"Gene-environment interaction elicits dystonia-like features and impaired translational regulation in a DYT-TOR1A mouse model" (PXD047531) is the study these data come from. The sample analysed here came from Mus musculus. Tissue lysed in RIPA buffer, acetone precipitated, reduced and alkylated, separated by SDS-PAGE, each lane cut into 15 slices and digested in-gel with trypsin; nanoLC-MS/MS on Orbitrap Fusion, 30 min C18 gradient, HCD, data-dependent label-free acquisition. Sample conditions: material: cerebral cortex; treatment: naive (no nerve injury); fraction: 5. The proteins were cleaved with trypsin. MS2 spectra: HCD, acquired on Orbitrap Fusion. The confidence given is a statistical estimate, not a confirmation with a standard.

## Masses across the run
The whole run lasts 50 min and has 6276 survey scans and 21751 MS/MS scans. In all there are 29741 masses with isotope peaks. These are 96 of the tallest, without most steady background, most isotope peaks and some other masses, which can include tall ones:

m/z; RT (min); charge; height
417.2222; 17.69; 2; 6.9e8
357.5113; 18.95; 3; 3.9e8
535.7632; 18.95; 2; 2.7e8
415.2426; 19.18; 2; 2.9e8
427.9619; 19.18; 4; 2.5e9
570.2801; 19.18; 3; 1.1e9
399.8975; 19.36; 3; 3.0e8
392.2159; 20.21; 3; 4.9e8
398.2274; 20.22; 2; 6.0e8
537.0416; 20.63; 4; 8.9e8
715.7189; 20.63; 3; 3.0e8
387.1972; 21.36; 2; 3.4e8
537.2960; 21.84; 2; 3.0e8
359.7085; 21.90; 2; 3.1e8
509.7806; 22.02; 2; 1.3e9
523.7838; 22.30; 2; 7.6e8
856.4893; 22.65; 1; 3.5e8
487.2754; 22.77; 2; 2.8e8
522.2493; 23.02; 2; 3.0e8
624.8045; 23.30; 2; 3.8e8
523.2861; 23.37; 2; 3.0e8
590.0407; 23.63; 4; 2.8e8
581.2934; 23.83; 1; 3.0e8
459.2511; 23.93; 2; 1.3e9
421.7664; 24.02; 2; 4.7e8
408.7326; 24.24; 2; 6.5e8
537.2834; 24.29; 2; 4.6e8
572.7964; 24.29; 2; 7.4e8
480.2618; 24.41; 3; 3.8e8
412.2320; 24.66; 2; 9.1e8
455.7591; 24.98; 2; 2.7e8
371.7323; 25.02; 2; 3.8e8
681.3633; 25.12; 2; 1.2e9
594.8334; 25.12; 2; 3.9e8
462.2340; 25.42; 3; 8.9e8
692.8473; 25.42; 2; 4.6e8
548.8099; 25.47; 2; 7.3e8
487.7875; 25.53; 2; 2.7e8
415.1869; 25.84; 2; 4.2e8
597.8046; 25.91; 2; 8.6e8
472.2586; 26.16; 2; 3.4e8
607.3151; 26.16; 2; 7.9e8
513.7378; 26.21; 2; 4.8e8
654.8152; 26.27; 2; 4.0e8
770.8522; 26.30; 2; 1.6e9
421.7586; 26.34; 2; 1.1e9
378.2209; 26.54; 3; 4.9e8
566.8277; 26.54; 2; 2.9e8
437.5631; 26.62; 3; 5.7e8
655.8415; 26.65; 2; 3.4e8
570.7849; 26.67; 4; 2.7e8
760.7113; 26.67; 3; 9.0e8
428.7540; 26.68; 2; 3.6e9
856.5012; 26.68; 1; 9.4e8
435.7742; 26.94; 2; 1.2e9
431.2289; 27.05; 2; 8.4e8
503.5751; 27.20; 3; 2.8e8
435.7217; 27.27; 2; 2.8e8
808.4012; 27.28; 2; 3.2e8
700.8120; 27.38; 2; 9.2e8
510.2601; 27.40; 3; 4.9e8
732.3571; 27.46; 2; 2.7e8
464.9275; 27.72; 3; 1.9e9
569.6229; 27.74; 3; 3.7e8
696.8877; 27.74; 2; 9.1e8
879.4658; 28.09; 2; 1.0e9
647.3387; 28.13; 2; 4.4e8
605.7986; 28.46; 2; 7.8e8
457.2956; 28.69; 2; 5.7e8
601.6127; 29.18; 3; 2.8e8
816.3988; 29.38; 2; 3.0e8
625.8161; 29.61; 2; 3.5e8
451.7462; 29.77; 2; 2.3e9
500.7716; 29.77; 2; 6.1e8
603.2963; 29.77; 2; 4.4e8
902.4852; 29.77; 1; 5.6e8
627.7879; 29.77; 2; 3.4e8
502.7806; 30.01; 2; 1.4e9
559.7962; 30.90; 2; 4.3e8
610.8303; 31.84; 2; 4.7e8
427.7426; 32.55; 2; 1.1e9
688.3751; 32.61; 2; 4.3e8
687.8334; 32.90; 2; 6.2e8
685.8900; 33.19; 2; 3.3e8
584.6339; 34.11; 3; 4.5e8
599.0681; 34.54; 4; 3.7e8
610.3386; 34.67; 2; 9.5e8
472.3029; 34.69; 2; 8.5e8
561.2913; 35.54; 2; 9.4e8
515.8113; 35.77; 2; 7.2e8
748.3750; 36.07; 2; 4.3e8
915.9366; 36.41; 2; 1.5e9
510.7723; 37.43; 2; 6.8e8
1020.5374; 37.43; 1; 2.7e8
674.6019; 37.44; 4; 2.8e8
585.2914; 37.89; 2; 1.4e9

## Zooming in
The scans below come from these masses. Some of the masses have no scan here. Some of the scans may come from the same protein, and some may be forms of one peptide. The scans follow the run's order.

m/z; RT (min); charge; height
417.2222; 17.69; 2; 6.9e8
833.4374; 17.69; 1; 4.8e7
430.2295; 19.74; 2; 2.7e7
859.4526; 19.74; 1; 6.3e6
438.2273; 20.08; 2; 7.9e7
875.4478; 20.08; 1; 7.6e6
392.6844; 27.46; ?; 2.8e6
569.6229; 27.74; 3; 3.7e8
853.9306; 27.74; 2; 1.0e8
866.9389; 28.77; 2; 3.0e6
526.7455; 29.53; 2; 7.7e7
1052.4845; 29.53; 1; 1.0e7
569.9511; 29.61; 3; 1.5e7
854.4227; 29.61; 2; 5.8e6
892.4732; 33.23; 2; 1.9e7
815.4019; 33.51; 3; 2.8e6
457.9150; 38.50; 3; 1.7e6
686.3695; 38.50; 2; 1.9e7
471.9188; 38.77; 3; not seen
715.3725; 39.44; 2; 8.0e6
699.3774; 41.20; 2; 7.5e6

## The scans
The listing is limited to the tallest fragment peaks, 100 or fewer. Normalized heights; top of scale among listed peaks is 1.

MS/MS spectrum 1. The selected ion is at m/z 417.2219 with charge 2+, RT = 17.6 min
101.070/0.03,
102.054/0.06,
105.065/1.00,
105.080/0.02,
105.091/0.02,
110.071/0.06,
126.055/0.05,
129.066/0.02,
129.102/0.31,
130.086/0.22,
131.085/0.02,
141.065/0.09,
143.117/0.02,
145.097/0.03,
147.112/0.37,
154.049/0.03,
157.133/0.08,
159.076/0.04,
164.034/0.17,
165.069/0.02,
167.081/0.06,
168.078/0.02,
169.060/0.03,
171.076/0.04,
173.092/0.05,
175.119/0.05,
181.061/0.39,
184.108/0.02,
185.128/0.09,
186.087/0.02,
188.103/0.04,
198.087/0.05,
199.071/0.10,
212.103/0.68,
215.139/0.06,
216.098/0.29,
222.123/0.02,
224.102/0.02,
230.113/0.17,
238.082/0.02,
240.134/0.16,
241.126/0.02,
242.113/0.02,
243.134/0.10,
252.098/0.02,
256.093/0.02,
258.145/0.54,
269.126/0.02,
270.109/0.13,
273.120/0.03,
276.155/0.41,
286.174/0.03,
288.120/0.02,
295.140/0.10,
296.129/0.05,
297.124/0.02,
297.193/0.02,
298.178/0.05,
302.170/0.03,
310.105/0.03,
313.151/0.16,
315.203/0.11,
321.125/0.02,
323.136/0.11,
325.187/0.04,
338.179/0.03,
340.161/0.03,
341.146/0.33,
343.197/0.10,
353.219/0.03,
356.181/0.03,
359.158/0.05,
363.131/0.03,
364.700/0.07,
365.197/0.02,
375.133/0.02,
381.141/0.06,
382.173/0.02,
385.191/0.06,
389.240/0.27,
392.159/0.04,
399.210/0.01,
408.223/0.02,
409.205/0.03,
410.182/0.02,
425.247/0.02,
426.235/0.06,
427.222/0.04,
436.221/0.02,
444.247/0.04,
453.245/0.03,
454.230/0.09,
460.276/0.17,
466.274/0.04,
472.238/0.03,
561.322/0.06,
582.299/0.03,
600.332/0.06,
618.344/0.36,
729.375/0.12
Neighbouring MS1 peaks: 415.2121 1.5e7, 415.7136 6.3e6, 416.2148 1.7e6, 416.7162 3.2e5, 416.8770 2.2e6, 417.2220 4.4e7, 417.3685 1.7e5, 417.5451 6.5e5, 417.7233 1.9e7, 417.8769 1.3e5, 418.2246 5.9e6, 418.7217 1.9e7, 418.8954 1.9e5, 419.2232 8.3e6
Rank 1: SQGTALEK 99%
Source protein: Malate dehydrogenase, cytoplasmic (Mdh1, P14152)
Fragment annotation: 212.103 GTA-H2O internal, 258.145 y2-H2O, 276.155 y2, 147.112 y1, 618.344 y6, 129.102 y1-H2O, 216.098 b2, 389.240 y3, 130.086 y1-NH3, 460.276 y4, 230.113 GTA internal, 729.375 y7-NH3, 199.071 b2-NH3, 343.197 GTAL internal, 364.700 y7-H2O^2, 600.332 y6-H2O, 561.322 y5, 102.054 immonium E, 198.087 b2-H2O, 188.103 a2, 101.070 immonium Q, 286.174 TAL internal, 273.120 b3, 365.197 y7-NH3^2, 256.093 b3-NH3

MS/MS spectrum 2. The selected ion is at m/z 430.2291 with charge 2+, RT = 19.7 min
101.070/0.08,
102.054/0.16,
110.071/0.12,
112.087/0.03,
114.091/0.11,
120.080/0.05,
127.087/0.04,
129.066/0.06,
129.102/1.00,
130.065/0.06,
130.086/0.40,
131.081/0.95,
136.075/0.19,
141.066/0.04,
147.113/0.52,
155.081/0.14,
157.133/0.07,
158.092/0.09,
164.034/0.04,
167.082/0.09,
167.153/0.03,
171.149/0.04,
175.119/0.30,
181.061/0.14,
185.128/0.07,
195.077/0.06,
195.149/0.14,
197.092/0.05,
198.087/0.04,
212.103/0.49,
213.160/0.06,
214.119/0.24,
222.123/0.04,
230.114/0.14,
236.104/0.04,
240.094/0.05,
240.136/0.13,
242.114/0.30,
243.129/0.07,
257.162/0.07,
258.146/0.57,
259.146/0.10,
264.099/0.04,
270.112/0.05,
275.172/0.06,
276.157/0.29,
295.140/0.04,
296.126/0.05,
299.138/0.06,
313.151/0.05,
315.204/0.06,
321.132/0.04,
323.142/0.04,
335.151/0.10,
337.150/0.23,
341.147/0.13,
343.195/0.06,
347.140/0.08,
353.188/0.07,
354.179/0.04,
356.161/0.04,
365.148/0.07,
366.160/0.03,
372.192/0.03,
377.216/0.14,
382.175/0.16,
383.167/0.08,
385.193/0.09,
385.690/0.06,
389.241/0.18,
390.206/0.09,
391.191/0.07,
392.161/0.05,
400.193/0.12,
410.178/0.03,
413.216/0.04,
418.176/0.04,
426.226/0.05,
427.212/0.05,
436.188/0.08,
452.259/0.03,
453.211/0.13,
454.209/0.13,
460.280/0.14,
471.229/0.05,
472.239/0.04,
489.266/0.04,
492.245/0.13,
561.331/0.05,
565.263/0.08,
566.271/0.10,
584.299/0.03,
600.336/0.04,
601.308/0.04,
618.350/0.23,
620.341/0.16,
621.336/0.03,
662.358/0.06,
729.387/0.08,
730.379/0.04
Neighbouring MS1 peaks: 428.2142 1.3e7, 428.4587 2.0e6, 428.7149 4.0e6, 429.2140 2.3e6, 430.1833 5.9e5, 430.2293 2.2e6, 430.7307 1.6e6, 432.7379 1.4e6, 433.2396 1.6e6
Against scan 1, the neutral mass is about 26.01 Da heavier. Recurring here: scan 1's y1, y2, y3, y4, y5 and y6. Shifted by that mass: that scan's b2 to 242.114, b3 to 299.138.
Rank 1: [Delta:H(2)C(2)]-SQGTALEK 90%
Source protein: Malate dehydrogenase, cytoplasmic (Mdh1, P14152)
Fragment annotation: 129.102 y1-H2O, 258.146 y2-H2O, 147.113 y1, 212.103 GTA-H2O internal, 130.086 y1-NH3, 242.114 b2, 276.157 y2, 214.119 a2, 618.350 y6, 389.241 y3, 382.175 b4-H2O, 102.054 immonium E, 230.114 GTA internal, 460.280 y4, 453.211 b5-H2O, 400.193 b4, 101.070 immonium Q, 729.387 y7-NH3, 299.138 b3, 471.229 b5, 561.331 y5, 600.336 y6-H2O, 372.192 a4, 584.299 b6

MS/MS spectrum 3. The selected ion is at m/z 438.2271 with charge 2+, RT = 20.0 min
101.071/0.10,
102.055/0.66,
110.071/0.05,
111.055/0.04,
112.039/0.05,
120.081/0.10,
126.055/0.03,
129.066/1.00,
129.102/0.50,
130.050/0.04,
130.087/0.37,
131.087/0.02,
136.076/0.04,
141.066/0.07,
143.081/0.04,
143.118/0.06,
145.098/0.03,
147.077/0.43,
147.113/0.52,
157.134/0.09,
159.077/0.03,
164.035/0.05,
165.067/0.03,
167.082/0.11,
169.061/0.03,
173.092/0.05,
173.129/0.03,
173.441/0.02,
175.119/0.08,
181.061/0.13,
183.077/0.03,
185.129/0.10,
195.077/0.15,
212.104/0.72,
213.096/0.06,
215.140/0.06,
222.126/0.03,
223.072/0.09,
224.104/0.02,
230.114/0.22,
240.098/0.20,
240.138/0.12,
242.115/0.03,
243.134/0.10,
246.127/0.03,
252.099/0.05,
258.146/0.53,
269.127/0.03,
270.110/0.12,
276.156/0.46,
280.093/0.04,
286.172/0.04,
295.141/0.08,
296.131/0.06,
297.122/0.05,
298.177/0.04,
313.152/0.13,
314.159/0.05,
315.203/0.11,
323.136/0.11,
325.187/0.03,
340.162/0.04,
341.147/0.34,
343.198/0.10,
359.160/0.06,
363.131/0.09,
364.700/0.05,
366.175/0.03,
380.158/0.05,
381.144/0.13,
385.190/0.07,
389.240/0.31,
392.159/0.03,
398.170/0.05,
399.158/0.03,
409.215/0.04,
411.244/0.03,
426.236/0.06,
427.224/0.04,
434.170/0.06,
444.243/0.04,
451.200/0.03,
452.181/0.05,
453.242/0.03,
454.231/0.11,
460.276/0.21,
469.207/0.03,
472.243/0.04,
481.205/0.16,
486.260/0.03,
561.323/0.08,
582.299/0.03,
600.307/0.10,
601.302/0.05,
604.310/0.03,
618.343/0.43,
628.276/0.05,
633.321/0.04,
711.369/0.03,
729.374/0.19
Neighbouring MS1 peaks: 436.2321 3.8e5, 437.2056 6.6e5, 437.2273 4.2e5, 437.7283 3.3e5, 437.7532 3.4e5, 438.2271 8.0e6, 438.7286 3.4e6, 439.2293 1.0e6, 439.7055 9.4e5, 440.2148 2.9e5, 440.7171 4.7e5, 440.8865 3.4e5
Against scan 1, this peptide measures about 42.01 Da heavier. Shared peaks include that scan's y1, y2, y3, y4, y5 and y6.
Rank 1: [Acetyl]-SQGTALEK 90%
Source protein: Malate dehydrogenase, cytoplasmic (Mdh1, P14152)
Fragment annotation: 102.055 a1, 258.146 y2-H2O, 147.113 y1, 129.102 y1-H2O, 276.156 y2, 618.343 y6, 130.087 y1-NH3, 389.240 y3, 230.114 a2, 460.276 y4, 240.098 b2-H2O, 729.374 y7-NH3, 600.307 b6, 101.071 immonium Q, 343.198 GTAL internal, 561.323 y5, 297.122 b3-H2O, 398.170 b4-H2O, 364.700 y7-H2O^2, 130.050 b1, 222.126 y4-NH3^2, 469.207 b5-H2O

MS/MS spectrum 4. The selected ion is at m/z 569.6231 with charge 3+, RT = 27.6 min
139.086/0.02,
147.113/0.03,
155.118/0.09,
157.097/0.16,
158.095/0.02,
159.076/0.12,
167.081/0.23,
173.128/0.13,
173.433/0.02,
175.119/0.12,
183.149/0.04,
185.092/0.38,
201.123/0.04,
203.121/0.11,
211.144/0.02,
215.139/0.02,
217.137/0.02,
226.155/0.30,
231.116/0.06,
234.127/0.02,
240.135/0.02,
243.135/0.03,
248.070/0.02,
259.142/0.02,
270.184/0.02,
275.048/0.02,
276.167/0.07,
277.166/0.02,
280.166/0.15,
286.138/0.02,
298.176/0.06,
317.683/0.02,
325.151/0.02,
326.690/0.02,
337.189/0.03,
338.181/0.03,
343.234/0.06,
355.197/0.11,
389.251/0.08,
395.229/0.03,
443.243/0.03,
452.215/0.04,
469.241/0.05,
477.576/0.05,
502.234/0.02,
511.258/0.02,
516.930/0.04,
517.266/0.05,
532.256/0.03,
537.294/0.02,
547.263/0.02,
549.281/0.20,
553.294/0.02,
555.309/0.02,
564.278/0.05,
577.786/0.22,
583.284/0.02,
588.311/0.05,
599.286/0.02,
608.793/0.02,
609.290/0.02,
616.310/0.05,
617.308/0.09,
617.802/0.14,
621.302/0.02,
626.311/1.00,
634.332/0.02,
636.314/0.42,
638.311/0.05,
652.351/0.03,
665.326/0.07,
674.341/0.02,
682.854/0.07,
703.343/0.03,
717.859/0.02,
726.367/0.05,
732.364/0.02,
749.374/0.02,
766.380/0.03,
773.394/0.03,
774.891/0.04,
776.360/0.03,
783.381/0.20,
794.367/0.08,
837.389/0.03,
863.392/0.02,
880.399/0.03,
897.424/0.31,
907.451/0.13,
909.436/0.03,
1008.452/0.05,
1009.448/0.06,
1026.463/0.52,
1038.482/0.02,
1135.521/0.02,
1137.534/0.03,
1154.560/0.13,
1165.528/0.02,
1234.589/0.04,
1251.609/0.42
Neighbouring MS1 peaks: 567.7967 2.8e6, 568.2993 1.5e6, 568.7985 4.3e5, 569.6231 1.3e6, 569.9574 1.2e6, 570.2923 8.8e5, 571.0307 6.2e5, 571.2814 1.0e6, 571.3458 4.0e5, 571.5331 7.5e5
Rank 1: SAPSIPKENFSC[Carbamidomethyl]LTR 99%
Source protein: Malate dehydrogenase, cytoplasmic (Mdh1, P14152)
Fragment annotation: 626.311 y10^2, 1026.463 y8, 1251.609 y10, 636.314 y5, 185.092 PS internal, 897.424 y7, 226.155 PK internal, 167.081 PS-H2O internal, 577.786 y9^2, 783.381 y6, 549.281 y4, 157.097 PS-CO internal, 280.166 PSI-H2O internal, 617.802 y10-NH3^2, 1154.560 y9, 907.451 b9-NH3, 173.128 SI-CO internal, 159.076 b2, 175.119 y1, 355.197 PKE internal, 617.308 y10-H2O^2, 389.251 y3, 682.854 y11^2, 276.167 y2, 1009.448 y8-NH3, 298.176 PSI internal, 1008.452 y8-H2O, 726.367 y12^2, 517.266 y13^3 13C, 616.310 PKENF internal, 469.241 PKEN internal, 183.149 IP-CO internal, 1234.589 y10-NH3, 516.930 y13^3, 201.123 SI internal, 774.891 y13^2, 703.343 PKENFS internal, 766.380 y13-NH3^2, 337.189 PKE-H2O internal, 395.229 PSIP internal, 1137.534 y9-NH3, 880.399 y7-NH3, 532.256 y4-NH3, 259.142 y2-NH3, 158.095 y1-NH3, 717.859 y12-NH3^2, 211.144 IP internal, 248.070 SC[Carbamidomethyl] internal, 674.341 y11-NH3^2, 553.294 b6, 215.139 LT internal, 325.151 b4-H2O

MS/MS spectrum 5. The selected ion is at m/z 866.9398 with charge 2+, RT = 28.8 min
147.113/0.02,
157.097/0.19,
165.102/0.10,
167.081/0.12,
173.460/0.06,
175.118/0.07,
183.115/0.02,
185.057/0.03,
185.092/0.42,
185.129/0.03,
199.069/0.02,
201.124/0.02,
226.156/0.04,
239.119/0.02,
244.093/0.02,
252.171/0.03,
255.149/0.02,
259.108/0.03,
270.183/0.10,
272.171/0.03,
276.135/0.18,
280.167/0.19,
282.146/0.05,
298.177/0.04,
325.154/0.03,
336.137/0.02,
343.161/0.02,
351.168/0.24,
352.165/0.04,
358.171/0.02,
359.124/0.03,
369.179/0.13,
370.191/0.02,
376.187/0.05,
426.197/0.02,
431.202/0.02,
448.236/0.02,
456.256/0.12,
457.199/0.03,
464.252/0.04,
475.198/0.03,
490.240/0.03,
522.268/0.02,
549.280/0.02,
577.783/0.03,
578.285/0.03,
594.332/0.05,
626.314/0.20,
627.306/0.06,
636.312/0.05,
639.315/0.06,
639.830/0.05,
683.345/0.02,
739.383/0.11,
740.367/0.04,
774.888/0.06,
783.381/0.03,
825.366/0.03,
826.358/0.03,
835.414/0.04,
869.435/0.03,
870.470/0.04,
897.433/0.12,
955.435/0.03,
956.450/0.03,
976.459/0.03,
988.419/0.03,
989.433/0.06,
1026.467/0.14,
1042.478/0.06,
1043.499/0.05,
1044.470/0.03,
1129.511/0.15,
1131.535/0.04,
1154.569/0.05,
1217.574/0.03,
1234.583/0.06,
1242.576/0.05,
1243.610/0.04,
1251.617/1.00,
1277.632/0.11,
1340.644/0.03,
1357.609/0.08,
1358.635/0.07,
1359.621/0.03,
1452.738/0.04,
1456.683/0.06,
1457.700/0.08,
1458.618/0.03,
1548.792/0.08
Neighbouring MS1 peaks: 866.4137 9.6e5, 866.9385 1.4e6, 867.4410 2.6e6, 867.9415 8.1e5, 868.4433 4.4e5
Compared with scan 4, this peptide measures about 26.02 Da heavier. The peaks in common include scan 4's y6, y7, y8, y9, y9^2, y10, y10^2 and y13^2. Moved by the same mass: scan 4's b2 to 185.092.
Rank 1: [Delta:H(2)C(2)]-SAPSIPKENFSC[Carbamidomethyl]LTR 85%
Source protein: Malate dehydrogenase, cytoplasmic (Mdh1, P14152)
Fragment annotation: 1251.617 y10, 185.092 b2, 351.168 b4-H2O, 626.314 y10^2, 157.097 a2, 280.167 PSI-H2O internal, 1026.467 y8, 369.179 b4, 897.433 y7, 167.081 b2-H2O, 1548.792 y13, 1457.700 b13, 175.118 y1, 774.888 y13^2, 1234.583 y10-NH3, 636.312 y5, 282.146 b3, 1154.569 y9, 226.156 PK internal, 298.177 PSI internal, 464.252 b5-H2O, 578.285 y9^2 13C, 783.381 y6, 577.783 y9^2, 244.093 EN internal, 549.280 y4, 201.124 SI internal, 183.115 SI-H2O internal

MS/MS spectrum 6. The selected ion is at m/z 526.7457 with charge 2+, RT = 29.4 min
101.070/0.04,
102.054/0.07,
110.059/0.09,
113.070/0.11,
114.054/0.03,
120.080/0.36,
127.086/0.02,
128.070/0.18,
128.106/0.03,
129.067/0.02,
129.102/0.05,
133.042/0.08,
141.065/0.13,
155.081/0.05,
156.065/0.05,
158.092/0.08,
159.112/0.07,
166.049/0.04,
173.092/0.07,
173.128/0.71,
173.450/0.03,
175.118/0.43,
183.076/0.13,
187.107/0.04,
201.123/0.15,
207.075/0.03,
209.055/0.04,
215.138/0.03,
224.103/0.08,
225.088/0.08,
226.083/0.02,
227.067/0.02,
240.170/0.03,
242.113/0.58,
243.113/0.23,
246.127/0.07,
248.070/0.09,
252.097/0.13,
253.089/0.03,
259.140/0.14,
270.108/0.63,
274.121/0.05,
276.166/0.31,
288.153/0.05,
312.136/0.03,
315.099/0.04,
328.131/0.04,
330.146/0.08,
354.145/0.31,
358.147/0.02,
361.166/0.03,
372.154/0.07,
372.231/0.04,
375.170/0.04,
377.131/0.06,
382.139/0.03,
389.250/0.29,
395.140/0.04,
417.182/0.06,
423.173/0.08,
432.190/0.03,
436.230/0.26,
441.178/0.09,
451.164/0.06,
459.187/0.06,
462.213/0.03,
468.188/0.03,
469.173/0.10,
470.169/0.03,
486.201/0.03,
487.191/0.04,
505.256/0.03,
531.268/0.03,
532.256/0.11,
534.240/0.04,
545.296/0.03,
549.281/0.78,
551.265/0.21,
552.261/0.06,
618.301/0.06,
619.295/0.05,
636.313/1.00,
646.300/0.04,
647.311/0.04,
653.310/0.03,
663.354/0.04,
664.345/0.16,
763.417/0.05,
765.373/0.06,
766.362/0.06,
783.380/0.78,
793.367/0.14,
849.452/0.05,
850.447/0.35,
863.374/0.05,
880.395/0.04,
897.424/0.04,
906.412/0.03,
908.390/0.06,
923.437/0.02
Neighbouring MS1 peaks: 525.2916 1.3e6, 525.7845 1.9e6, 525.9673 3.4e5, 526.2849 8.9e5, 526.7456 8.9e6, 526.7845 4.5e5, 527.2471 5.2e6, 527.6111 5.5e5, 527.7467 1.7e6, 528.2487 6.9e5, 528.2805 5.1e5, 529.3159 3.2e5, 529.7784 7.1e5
Compared with scan 5, the neutral mass is about 680.39 Da lighter. The peaks in common include scan 5's y1, y4, y5, y6 and y7.
Rank 1: [Delta:H(2)C(2)]-ENFSC[Carbamidomethyl]LTR 90%
Source protein: Malate dehydrogenase, cytoplasmic (Mdh1, P14152)
Fragment annotation: 636.313 y5, 549.281 y4, 783.380 y6, 270.108 b2, 242.113 a2, 175.118 y1, 120.080 immonium F, 276.166 y2, 389.250 y3, 128.070 a1, 259.140 y2-NH3, 252.097 b2-H2O, 532.256 y4-NH3, 248.070 SC[Carbamidomethyl] internal, 158.092 y1-NH3, 133.042 immonium C(cam), 246.127 C[Carbamidomethyl]L-CO internal, 102.054 immonium E, 765.373 y6-H2O, 618.301 y5-H2O, 156.065 b1, 274.121 C[Carbamidomethyl]L internal, 375.170 C[Carbamidomethyl]LT internal, 880.395 y7-NH3, 897.424 y7, 395.140 FSC[Carbamidomethyl] internal, 215.138 LT internal, 486.201 b4-H2O, 531.268 y4-H2O

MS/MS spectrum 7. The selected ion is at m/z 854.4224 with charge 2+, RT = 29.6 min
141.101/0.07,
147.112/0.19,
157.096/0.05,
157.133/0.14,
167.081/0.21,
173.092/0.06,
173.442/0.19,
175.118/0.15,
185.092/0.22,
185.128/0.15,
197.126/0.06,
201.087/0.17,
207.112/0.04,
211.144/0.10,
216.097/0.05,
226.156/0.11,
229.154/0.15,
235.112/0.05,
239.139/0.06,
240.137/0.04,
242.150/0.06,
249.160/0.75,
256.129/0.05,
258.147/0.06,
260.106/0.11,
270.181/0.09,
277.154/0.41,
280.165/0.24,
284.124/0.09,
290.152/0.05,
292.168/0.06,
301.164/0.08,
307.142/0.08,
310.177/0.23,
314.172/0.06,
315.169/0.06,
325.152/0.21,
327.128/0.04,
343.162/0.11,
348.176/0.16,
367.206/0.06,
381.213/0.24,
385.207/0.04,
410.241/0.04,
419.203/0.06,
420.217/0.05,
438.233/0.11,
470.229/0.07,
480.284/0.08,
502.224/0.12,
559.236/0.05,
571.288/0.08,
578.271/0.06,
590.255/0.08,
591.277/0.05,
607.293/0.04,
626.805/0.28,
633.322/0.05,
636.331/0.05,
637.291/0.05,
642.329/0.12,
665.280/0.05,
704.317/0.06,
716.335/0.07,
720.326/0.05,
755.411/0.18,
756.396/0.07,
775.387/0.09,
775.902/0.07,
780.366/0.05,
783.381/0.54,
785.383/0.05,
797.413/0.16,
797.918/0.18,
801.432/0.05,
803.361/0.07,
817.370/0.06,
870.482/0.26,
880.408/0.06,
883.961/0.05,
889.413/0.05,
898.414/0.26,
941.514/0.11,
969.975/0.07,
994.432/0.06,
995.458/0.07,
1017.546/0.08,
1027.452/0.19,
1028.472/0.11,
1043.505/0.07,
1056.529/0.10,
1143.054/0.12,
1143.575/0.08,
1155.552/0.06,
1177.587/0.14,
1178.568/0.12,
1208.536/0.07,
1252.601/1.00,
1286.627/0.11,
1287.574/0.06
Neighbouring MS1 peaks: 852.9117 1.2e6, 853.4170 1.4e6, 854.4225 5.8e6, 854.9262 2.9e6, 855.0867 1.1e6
Compared with scan 4, this peptide measures about 0.98 Da heavier. The peaks in common include scan 4's y1 and y6. Shifted by that mass, divided by the ion's charge: scan 4's y7 to 898.414, y8 to 1027.452, y9 to 1155.552, y9^2 to 578.271, y10 to 1252.601.
Rank 1: SAPSIPKEN[Deamidated]FSC[Carbamidomethyl]LTR 98%
Source protein: Malate dehydrogenase, cytoplasmic (Mdh1, P14152)
Fragment annotation: 1252.601 y10, 783.381 y6, 626.805 y10^2, 898.414 y7, 325.152 b4-H2O, 1027.452 y8, 175.118 y1, 343.162 b4, 438.233 b5-H2O, 775.387 y13^2, 571.288 b11-H2O^2, 1155.552 y9, 880.408 y7-H2O, 578.271 y9^2, 256.129 b3

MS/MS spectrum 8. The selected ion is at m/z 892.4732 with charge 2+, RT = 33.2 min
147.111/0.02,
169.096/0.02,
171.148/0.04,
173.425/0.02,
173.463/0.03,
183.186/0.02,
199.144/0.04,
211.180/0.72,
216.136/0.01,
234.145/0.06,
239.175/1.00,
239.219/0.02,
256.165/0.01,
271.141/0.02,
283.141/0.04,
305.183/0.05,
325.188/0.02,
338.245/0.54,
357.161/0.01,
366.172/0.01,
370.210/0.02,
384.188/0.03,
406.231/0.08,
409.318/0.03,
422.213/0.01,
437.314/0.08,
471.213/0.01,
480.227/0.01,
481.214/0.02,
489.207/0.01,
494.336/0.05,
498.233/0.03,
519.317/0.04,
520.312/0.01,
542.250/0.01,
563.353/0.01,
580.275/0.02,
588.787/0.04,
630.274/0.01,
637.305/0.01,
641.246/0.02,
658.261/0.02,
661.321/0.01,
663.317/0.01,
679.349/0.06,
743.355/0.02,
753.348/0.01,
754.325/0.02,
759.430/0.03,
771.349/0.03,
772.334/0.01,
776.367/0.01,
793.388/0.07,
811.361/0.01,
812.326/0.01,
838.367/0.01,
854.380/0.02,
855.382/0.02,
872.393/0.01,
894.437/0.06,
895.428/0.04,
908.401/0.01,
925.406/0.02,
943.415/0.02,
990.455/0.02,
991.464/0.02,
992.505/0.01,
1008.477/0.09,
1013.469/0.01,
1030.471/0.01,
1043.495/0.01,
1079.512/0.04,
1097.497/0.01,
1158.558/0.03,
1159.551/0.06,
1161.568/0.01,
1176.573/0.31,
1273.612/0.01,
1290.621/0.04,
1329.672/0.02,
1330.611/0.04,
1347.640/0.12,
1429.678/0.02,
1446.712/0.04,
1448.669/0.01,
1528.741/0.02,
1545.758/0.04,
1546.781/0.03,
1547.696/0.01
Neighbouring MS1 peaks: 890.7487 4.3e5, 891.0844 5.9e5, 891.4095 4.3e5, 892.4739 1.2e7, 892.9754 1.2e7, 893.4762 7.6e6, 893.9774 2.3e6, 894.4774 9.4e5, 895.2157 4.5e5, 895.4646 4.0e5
Rank 1: [Delta:H(2)C(2)]-VIVVGNPANTNC[Carbamidomethyl]LTASK 90%
Source protein: Malate dehydrogenase, cytoplasmic (Mdh1, P14152)
Fragment annotation: 239.175 b2, 211.180 a2, 338.245 b3, 1176.573 y11, 1347.640 y13, 1008.477 y9, 437.314 b4, 406.231 y4, 793.388 y7, 894.437 y8, 1159.551 y11-NH3, 679.349 y6, 234.145 y2, 494.336 b5, 305.183 y3, 1446.712 y14, 1079.512 y10, 1290.621 y12, 199.144 VV internal, 283.141 NPA internal, 1545.758 y15, 1330.611 y13-NH3, 519.317 y5, 588.787 y11^2, 171.148 VV-CO internal, 498.233 PANTN internal, 1158.558 y11-H2O, 759.430 b8-NH3, 384.188 PANT internal, 409.318 a4, 658.261 PANTNC[Carbamidomethyl] internal, 991.464 y9-NH3, 370.210 VVGN internal, 169.096 PA internal, 147.111 y1, 580.275 y11-NH3^2, 1528.741 y15-NH3, 271.141 VGN internal, 1429.678 y14-NH3, 990.455 y9-H2O, 776.367 y7-NH3, 256.165 VVG internal, 216.136 y2-H2O, 637.305 y12-NH3^2

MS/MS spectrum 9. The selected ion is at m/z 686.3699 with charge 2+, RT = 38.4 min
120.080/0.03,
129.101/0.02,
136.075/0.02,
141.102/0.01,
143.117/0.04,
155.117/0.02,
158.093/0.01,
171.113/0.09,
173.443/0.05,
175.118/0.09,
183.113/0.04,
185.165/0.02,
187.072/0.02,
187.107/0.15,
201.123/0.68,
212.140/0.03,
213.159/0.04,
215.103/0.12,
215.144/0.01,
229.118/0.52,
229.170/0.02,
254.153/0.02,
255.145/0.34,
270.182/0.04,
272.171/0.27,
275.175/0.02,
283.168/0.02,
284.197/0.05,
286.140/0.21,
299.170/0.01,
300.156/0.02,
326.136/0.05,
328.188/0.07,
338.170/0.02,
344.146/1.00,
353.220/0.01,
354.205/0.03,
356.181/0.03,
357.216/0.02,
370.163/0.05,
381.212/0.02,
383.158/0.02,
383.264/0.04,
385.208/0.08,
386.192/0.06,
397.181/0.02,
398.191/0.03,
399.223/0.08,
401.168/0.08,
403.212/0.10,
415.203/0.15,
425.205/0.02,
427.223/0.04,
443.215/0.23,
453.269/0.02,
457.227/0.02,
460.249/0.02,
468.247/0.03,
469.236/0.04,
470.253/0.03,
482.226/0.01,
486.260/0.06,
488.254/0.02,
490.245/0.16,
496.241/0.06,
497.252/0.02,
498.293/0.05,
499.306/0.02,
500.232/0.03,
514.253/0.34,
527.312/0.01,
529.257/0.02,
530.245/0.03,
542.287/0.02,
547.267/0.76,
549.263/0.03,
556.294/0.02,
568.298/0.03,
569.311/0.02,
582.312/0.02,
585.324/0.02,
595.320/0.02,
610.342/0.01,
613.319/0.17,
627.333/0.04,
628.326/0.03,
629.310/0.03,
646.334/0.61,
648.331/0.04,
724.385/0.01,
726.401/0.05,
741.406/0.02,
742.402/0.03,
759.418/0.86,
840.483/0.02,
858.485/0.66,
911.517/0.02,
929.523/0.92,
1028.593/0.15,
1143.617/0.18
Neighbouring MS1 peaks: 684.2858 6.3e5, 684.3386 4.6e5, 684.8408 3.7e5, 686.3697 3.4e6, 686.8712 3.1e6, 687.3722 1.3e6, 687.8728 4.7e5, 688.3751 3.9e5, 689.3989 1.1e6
Rank 1: DLDVAVLVGSMPR 99%
Source protein: Malate dehydrogenase, cytoplasmic (Mdh1, P14152)
Fragment annotation: 344.146 b3, 929.523 y9, 759.418 y7, 547.267 y5, 201.123 a2, 858.485 y8, 646.334 y6, 229.118 b2, 514.253 b5, 255.145 y2-NH3, 272.171 y2, 443.215 b4, 286.140 DVA internal, 1143.617 y11, 613.319 b6, 490.245 y4, 1028.593 y10, 187.107 DV-CO internal, 215.103 DV internal, 403.212 y3, 175.118 y1, 171.113 VA internal, 385.208 DVAV internal, 399.223 LDVA internal, 328.188 LDV internal, 496.241 b5-H2O, 284.197 AVL internal, 326.136 b3-H2O, 726.401 b7, 143.117 VA-CO internal, 270.182 VAV internal, 213.159 VL internal, 383.264 VAVL internal, 628.326 y6-H2O, 629.310 y6-NH3, 585.324 a6, 185.165 VL-CO internal, 529.257 y5-H2O, 911.517 y9-H2O, 357.216 LVGS internal, 425.205 b4-H2O, 840.483 y8-H2O, 741.406 y7-H2O, 158.093 y1-NH3

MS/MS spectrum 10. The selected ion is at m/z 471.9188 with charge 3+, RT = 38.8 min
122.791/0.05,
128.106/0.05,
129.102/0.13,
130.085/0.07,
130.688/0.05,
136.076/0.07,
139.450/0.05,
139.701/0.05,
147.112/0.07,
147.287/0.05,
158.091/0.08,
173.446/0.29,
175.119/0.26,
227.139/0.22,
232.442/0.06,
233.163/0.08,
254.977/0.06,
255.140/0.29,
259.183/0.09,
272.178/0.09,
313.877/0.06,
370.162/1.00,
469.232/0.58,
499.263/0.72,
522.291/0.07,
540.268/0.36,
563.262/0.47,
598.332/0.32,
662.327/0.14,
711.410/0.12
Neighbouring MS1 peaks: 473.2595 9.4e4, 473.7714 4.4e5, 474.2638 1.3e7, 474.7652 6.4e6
Rank 1: [Delta:H(2)C(2)]-DLDVAVLVGSM[Oxidation]PR 85%
Source protein: Malate dehydrogenase, cytoplasmic (Mdh1, P14152)
Fragment annotation: 370.162 b3, 499.263 y5-CH4SO, 469.232 b4, 563.262 y5, 540.268 b5, 598.332 y6-CH4SO, 175.119 y1, 227.139 a2, 662.327 y6, 158.091 y1-NH3

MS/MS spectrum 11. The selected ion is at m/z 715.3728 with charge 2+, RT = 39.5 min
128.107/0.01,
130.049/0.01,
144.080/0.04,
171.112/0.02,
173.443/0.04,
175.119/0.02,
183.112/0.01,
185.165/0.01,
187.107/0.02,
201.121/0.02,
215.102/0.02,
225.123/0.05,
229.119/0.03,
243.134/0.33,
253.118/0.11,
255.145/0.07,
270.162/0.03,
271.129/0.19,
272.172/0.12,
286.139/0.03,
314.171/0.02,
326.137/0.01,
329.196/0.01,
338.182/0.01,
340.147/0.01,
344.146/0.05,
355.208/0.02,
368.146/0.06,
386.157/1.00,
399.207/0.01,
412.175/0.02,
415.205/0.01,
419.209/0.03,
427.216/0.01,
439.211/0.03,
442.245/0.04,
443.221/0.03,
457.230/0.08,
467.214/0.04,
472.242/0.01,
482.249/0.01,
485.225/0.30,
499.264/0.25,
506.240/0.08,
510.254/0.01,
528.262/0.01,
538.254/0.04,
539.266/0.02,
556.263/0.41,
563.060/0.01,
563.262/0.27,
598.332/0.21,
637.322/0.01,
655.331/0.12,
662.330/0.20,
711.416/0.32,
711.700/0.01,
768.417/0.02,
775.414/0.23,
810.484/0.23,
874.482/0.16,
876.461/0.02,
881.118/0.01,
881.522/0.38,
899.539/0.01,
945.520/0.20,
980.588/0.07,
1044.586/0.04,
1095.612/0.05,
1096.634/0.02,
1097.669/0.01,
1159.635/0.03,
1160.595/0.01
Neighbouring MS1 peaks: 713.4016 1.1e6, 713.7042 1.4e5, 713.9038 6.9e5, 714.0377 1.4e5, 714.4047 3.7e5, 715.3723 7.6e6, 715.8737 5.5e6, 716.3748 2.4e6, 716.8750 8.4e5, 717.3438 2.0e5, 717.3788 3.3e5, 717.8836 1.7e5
Against scan 10, this peptide measures about 16.00 Da heavier. Recurring here: that scan's y1, y5 and y6. Moved by the same mass: scan 10's b3 to 386.157, b4 to 485.225, b5 to 556.263.
Rank 1: [Acetyl]-DLDVAVLVGSM[Oxidation]PR 80%
Source protein: Malate dehydrogenase, cytoplasmic (Mdh1, P14152), if the peptide is right
Fragment annotation: 386.157 b3, 556.263 b5, 881.522 y9-CH4SO, 243.134 a2, 711.416 y7-CH4SO, 485.225 b4, 563.262 y5, 499.264 y5-CH4SO, 775.414 y7, 810.484 y8-CH4SO, 598.332 y6-CH4SO, 945.520 y9, 662.330 y6, 271.129 b2, 874.482 y8, 655.331 b6, 272.172 y2, 253.118 b2-H2O, 457.230 a4, 506.240 y4, 980.588 y10-CH4SO, 255.145 y2-NH3, 368.146 b3-H2O, 1095.612 y11-CH4SO, 442.245 y4-CH4SO, 1044.586 y10, 538.254 b5-H2O, 467.214 b4-H2O, 419.209 y3, 229.119 LD internal, 286.139 DVA internal, 175.119 y1, 768.417 b7, 187.107 DV-CO internal, 171.112 VA internal, 215.102 DV internal, 355.208 y3-CH4SO, 130.049 a1, 637.322 b6-H2O

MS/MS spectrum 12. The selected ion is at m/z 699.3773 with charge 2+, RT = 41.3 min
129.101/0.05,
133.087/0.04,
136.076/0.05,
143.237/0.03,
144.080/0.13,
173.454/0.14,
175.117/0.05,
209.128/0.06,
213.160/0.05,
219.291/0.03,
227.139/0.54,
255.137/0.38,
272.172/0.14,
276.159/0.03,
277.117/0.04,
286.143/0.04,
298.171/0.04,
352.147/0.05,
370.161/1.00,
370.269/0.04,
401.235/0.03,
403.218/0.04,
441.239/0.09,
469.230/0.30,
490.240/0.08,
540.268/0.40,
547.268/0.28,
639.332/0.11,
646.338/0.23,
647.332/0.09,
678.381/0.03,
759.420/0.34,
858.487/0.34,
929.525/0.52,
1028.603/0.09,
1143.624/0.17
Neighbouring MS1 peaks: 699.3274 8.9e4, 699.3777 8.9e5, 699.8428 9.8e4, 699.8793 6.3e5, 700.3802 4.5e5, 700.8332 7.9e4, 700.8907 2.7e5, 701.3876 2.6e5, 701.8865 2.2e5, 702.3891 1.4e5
Against scan 10, this peptide measures about 15.99 Da lighter. Shared peaks include scan 10's b3, b4, b5 and y1. Moved by the same mass: that scan's y5 to 547.268, y6 to 646.338.
Rank 1: [Delta:H(2)C(2)]-DLDVAVLVGSMPR 85%
Source protein: Malate dehydrogenase, cytoplasmic (Mdh1, P14152)
Fragment annotation: 370.161 b3, 227.139 a2, 929.525 y9, 540.268 b5, 255.137 b2, 858.487 y8, 759.420 y7, 469.230 b4, 547.268 y5, 646.338 y6, 1143.624 y11, 272.172 y2, 639.332 b6, 1028.603 y10, 441.239 a4, 490.240 y4, 175.117 y1, 352.147 b3-H2O, 213.160 VL internal, 403.218 y3, 286.143 DVA internal

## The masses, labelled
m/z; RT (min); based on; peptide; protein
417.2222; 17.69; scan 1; SQGTALEK; Mdh1
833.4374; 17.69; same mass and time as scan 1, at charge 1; SQGTALEK; Mdh1
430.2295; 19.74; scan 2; [Delta:H(2)C(2)]-SQGTALEK; Mdh1
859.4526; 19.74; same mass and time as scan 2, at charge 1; [Delta:H(2)C(2)]-SQGTALEK; Mdh1
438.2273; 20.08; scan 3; [Acetyl]-SQGTALEK; Mdh1
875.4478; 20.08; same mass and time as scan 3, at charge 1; [Acetyl]-SQGTALEK; Mdh1
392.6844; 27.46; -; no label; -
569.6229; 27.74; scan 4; SAPSIPKENFSC[Carbamidomethyl]LTR; Mdh1
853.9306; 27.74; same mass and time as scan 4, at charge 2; SAPSIPKENFSC[Carbamidomethyl]LTR; Mdh1
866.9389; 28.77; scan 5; [Delta:H(2)C(2)]-SAPSIPKENFSC[Carbamidomethyl]LTR; Mdh1
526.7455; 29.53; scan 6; [Delta:H(2)C(2)]-ENFSC[Carbamidomethyl]LTR; Mdh1
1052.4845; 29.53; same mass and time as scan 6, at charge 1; [Delta:H(2)C(2)]-ENFSC[Carbamidomethyl]LTR; Mdh1
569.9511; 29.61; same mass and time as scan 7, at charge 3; SAPSIPKEN[Deamidated]FSC[Carbamidomethyl]LTR; Mdh1
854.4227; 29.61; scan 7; SAPSIPKEN[Deamidated]FSC[Carbamidomethyl]LTR; Mdh1
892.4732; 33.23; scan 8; [Delta:H(2)C(2)]-VIVVGNPANTNC[Carbamidomethyl]LTASK; Mdh1
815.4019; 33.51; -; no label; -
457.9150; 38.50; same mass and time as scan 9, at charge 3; DLDVAVLVGSMPR; Mdh1
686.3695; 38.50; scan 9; DLDVAVLVGSMPR; Mdh1
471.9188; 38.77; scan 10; [Delta:H(2)C(2)]-DLDVAVLVGSM[Oxidation]PR; Mdh1
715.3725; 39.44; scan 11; [Acetyl]-DLDVAVLVGSM[Oxidation]PR (uncertain); Mdh1, if the peptide is right
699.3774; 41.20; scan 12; [Delta:H(2)C(2)]-DLDVAVLVGSMPR; Mdh1

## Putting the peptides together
- Scans 1, 2, 3, 4, 5, 6, 7, 8, 9, 10 and 12: 5 peptides of Malate dehydrogenase, cytoplasmic (Mdh1, P14152). These scans cover residues 80-92, 111-118 and 126-157 of its 334 residues. Scan 11 may belong here too.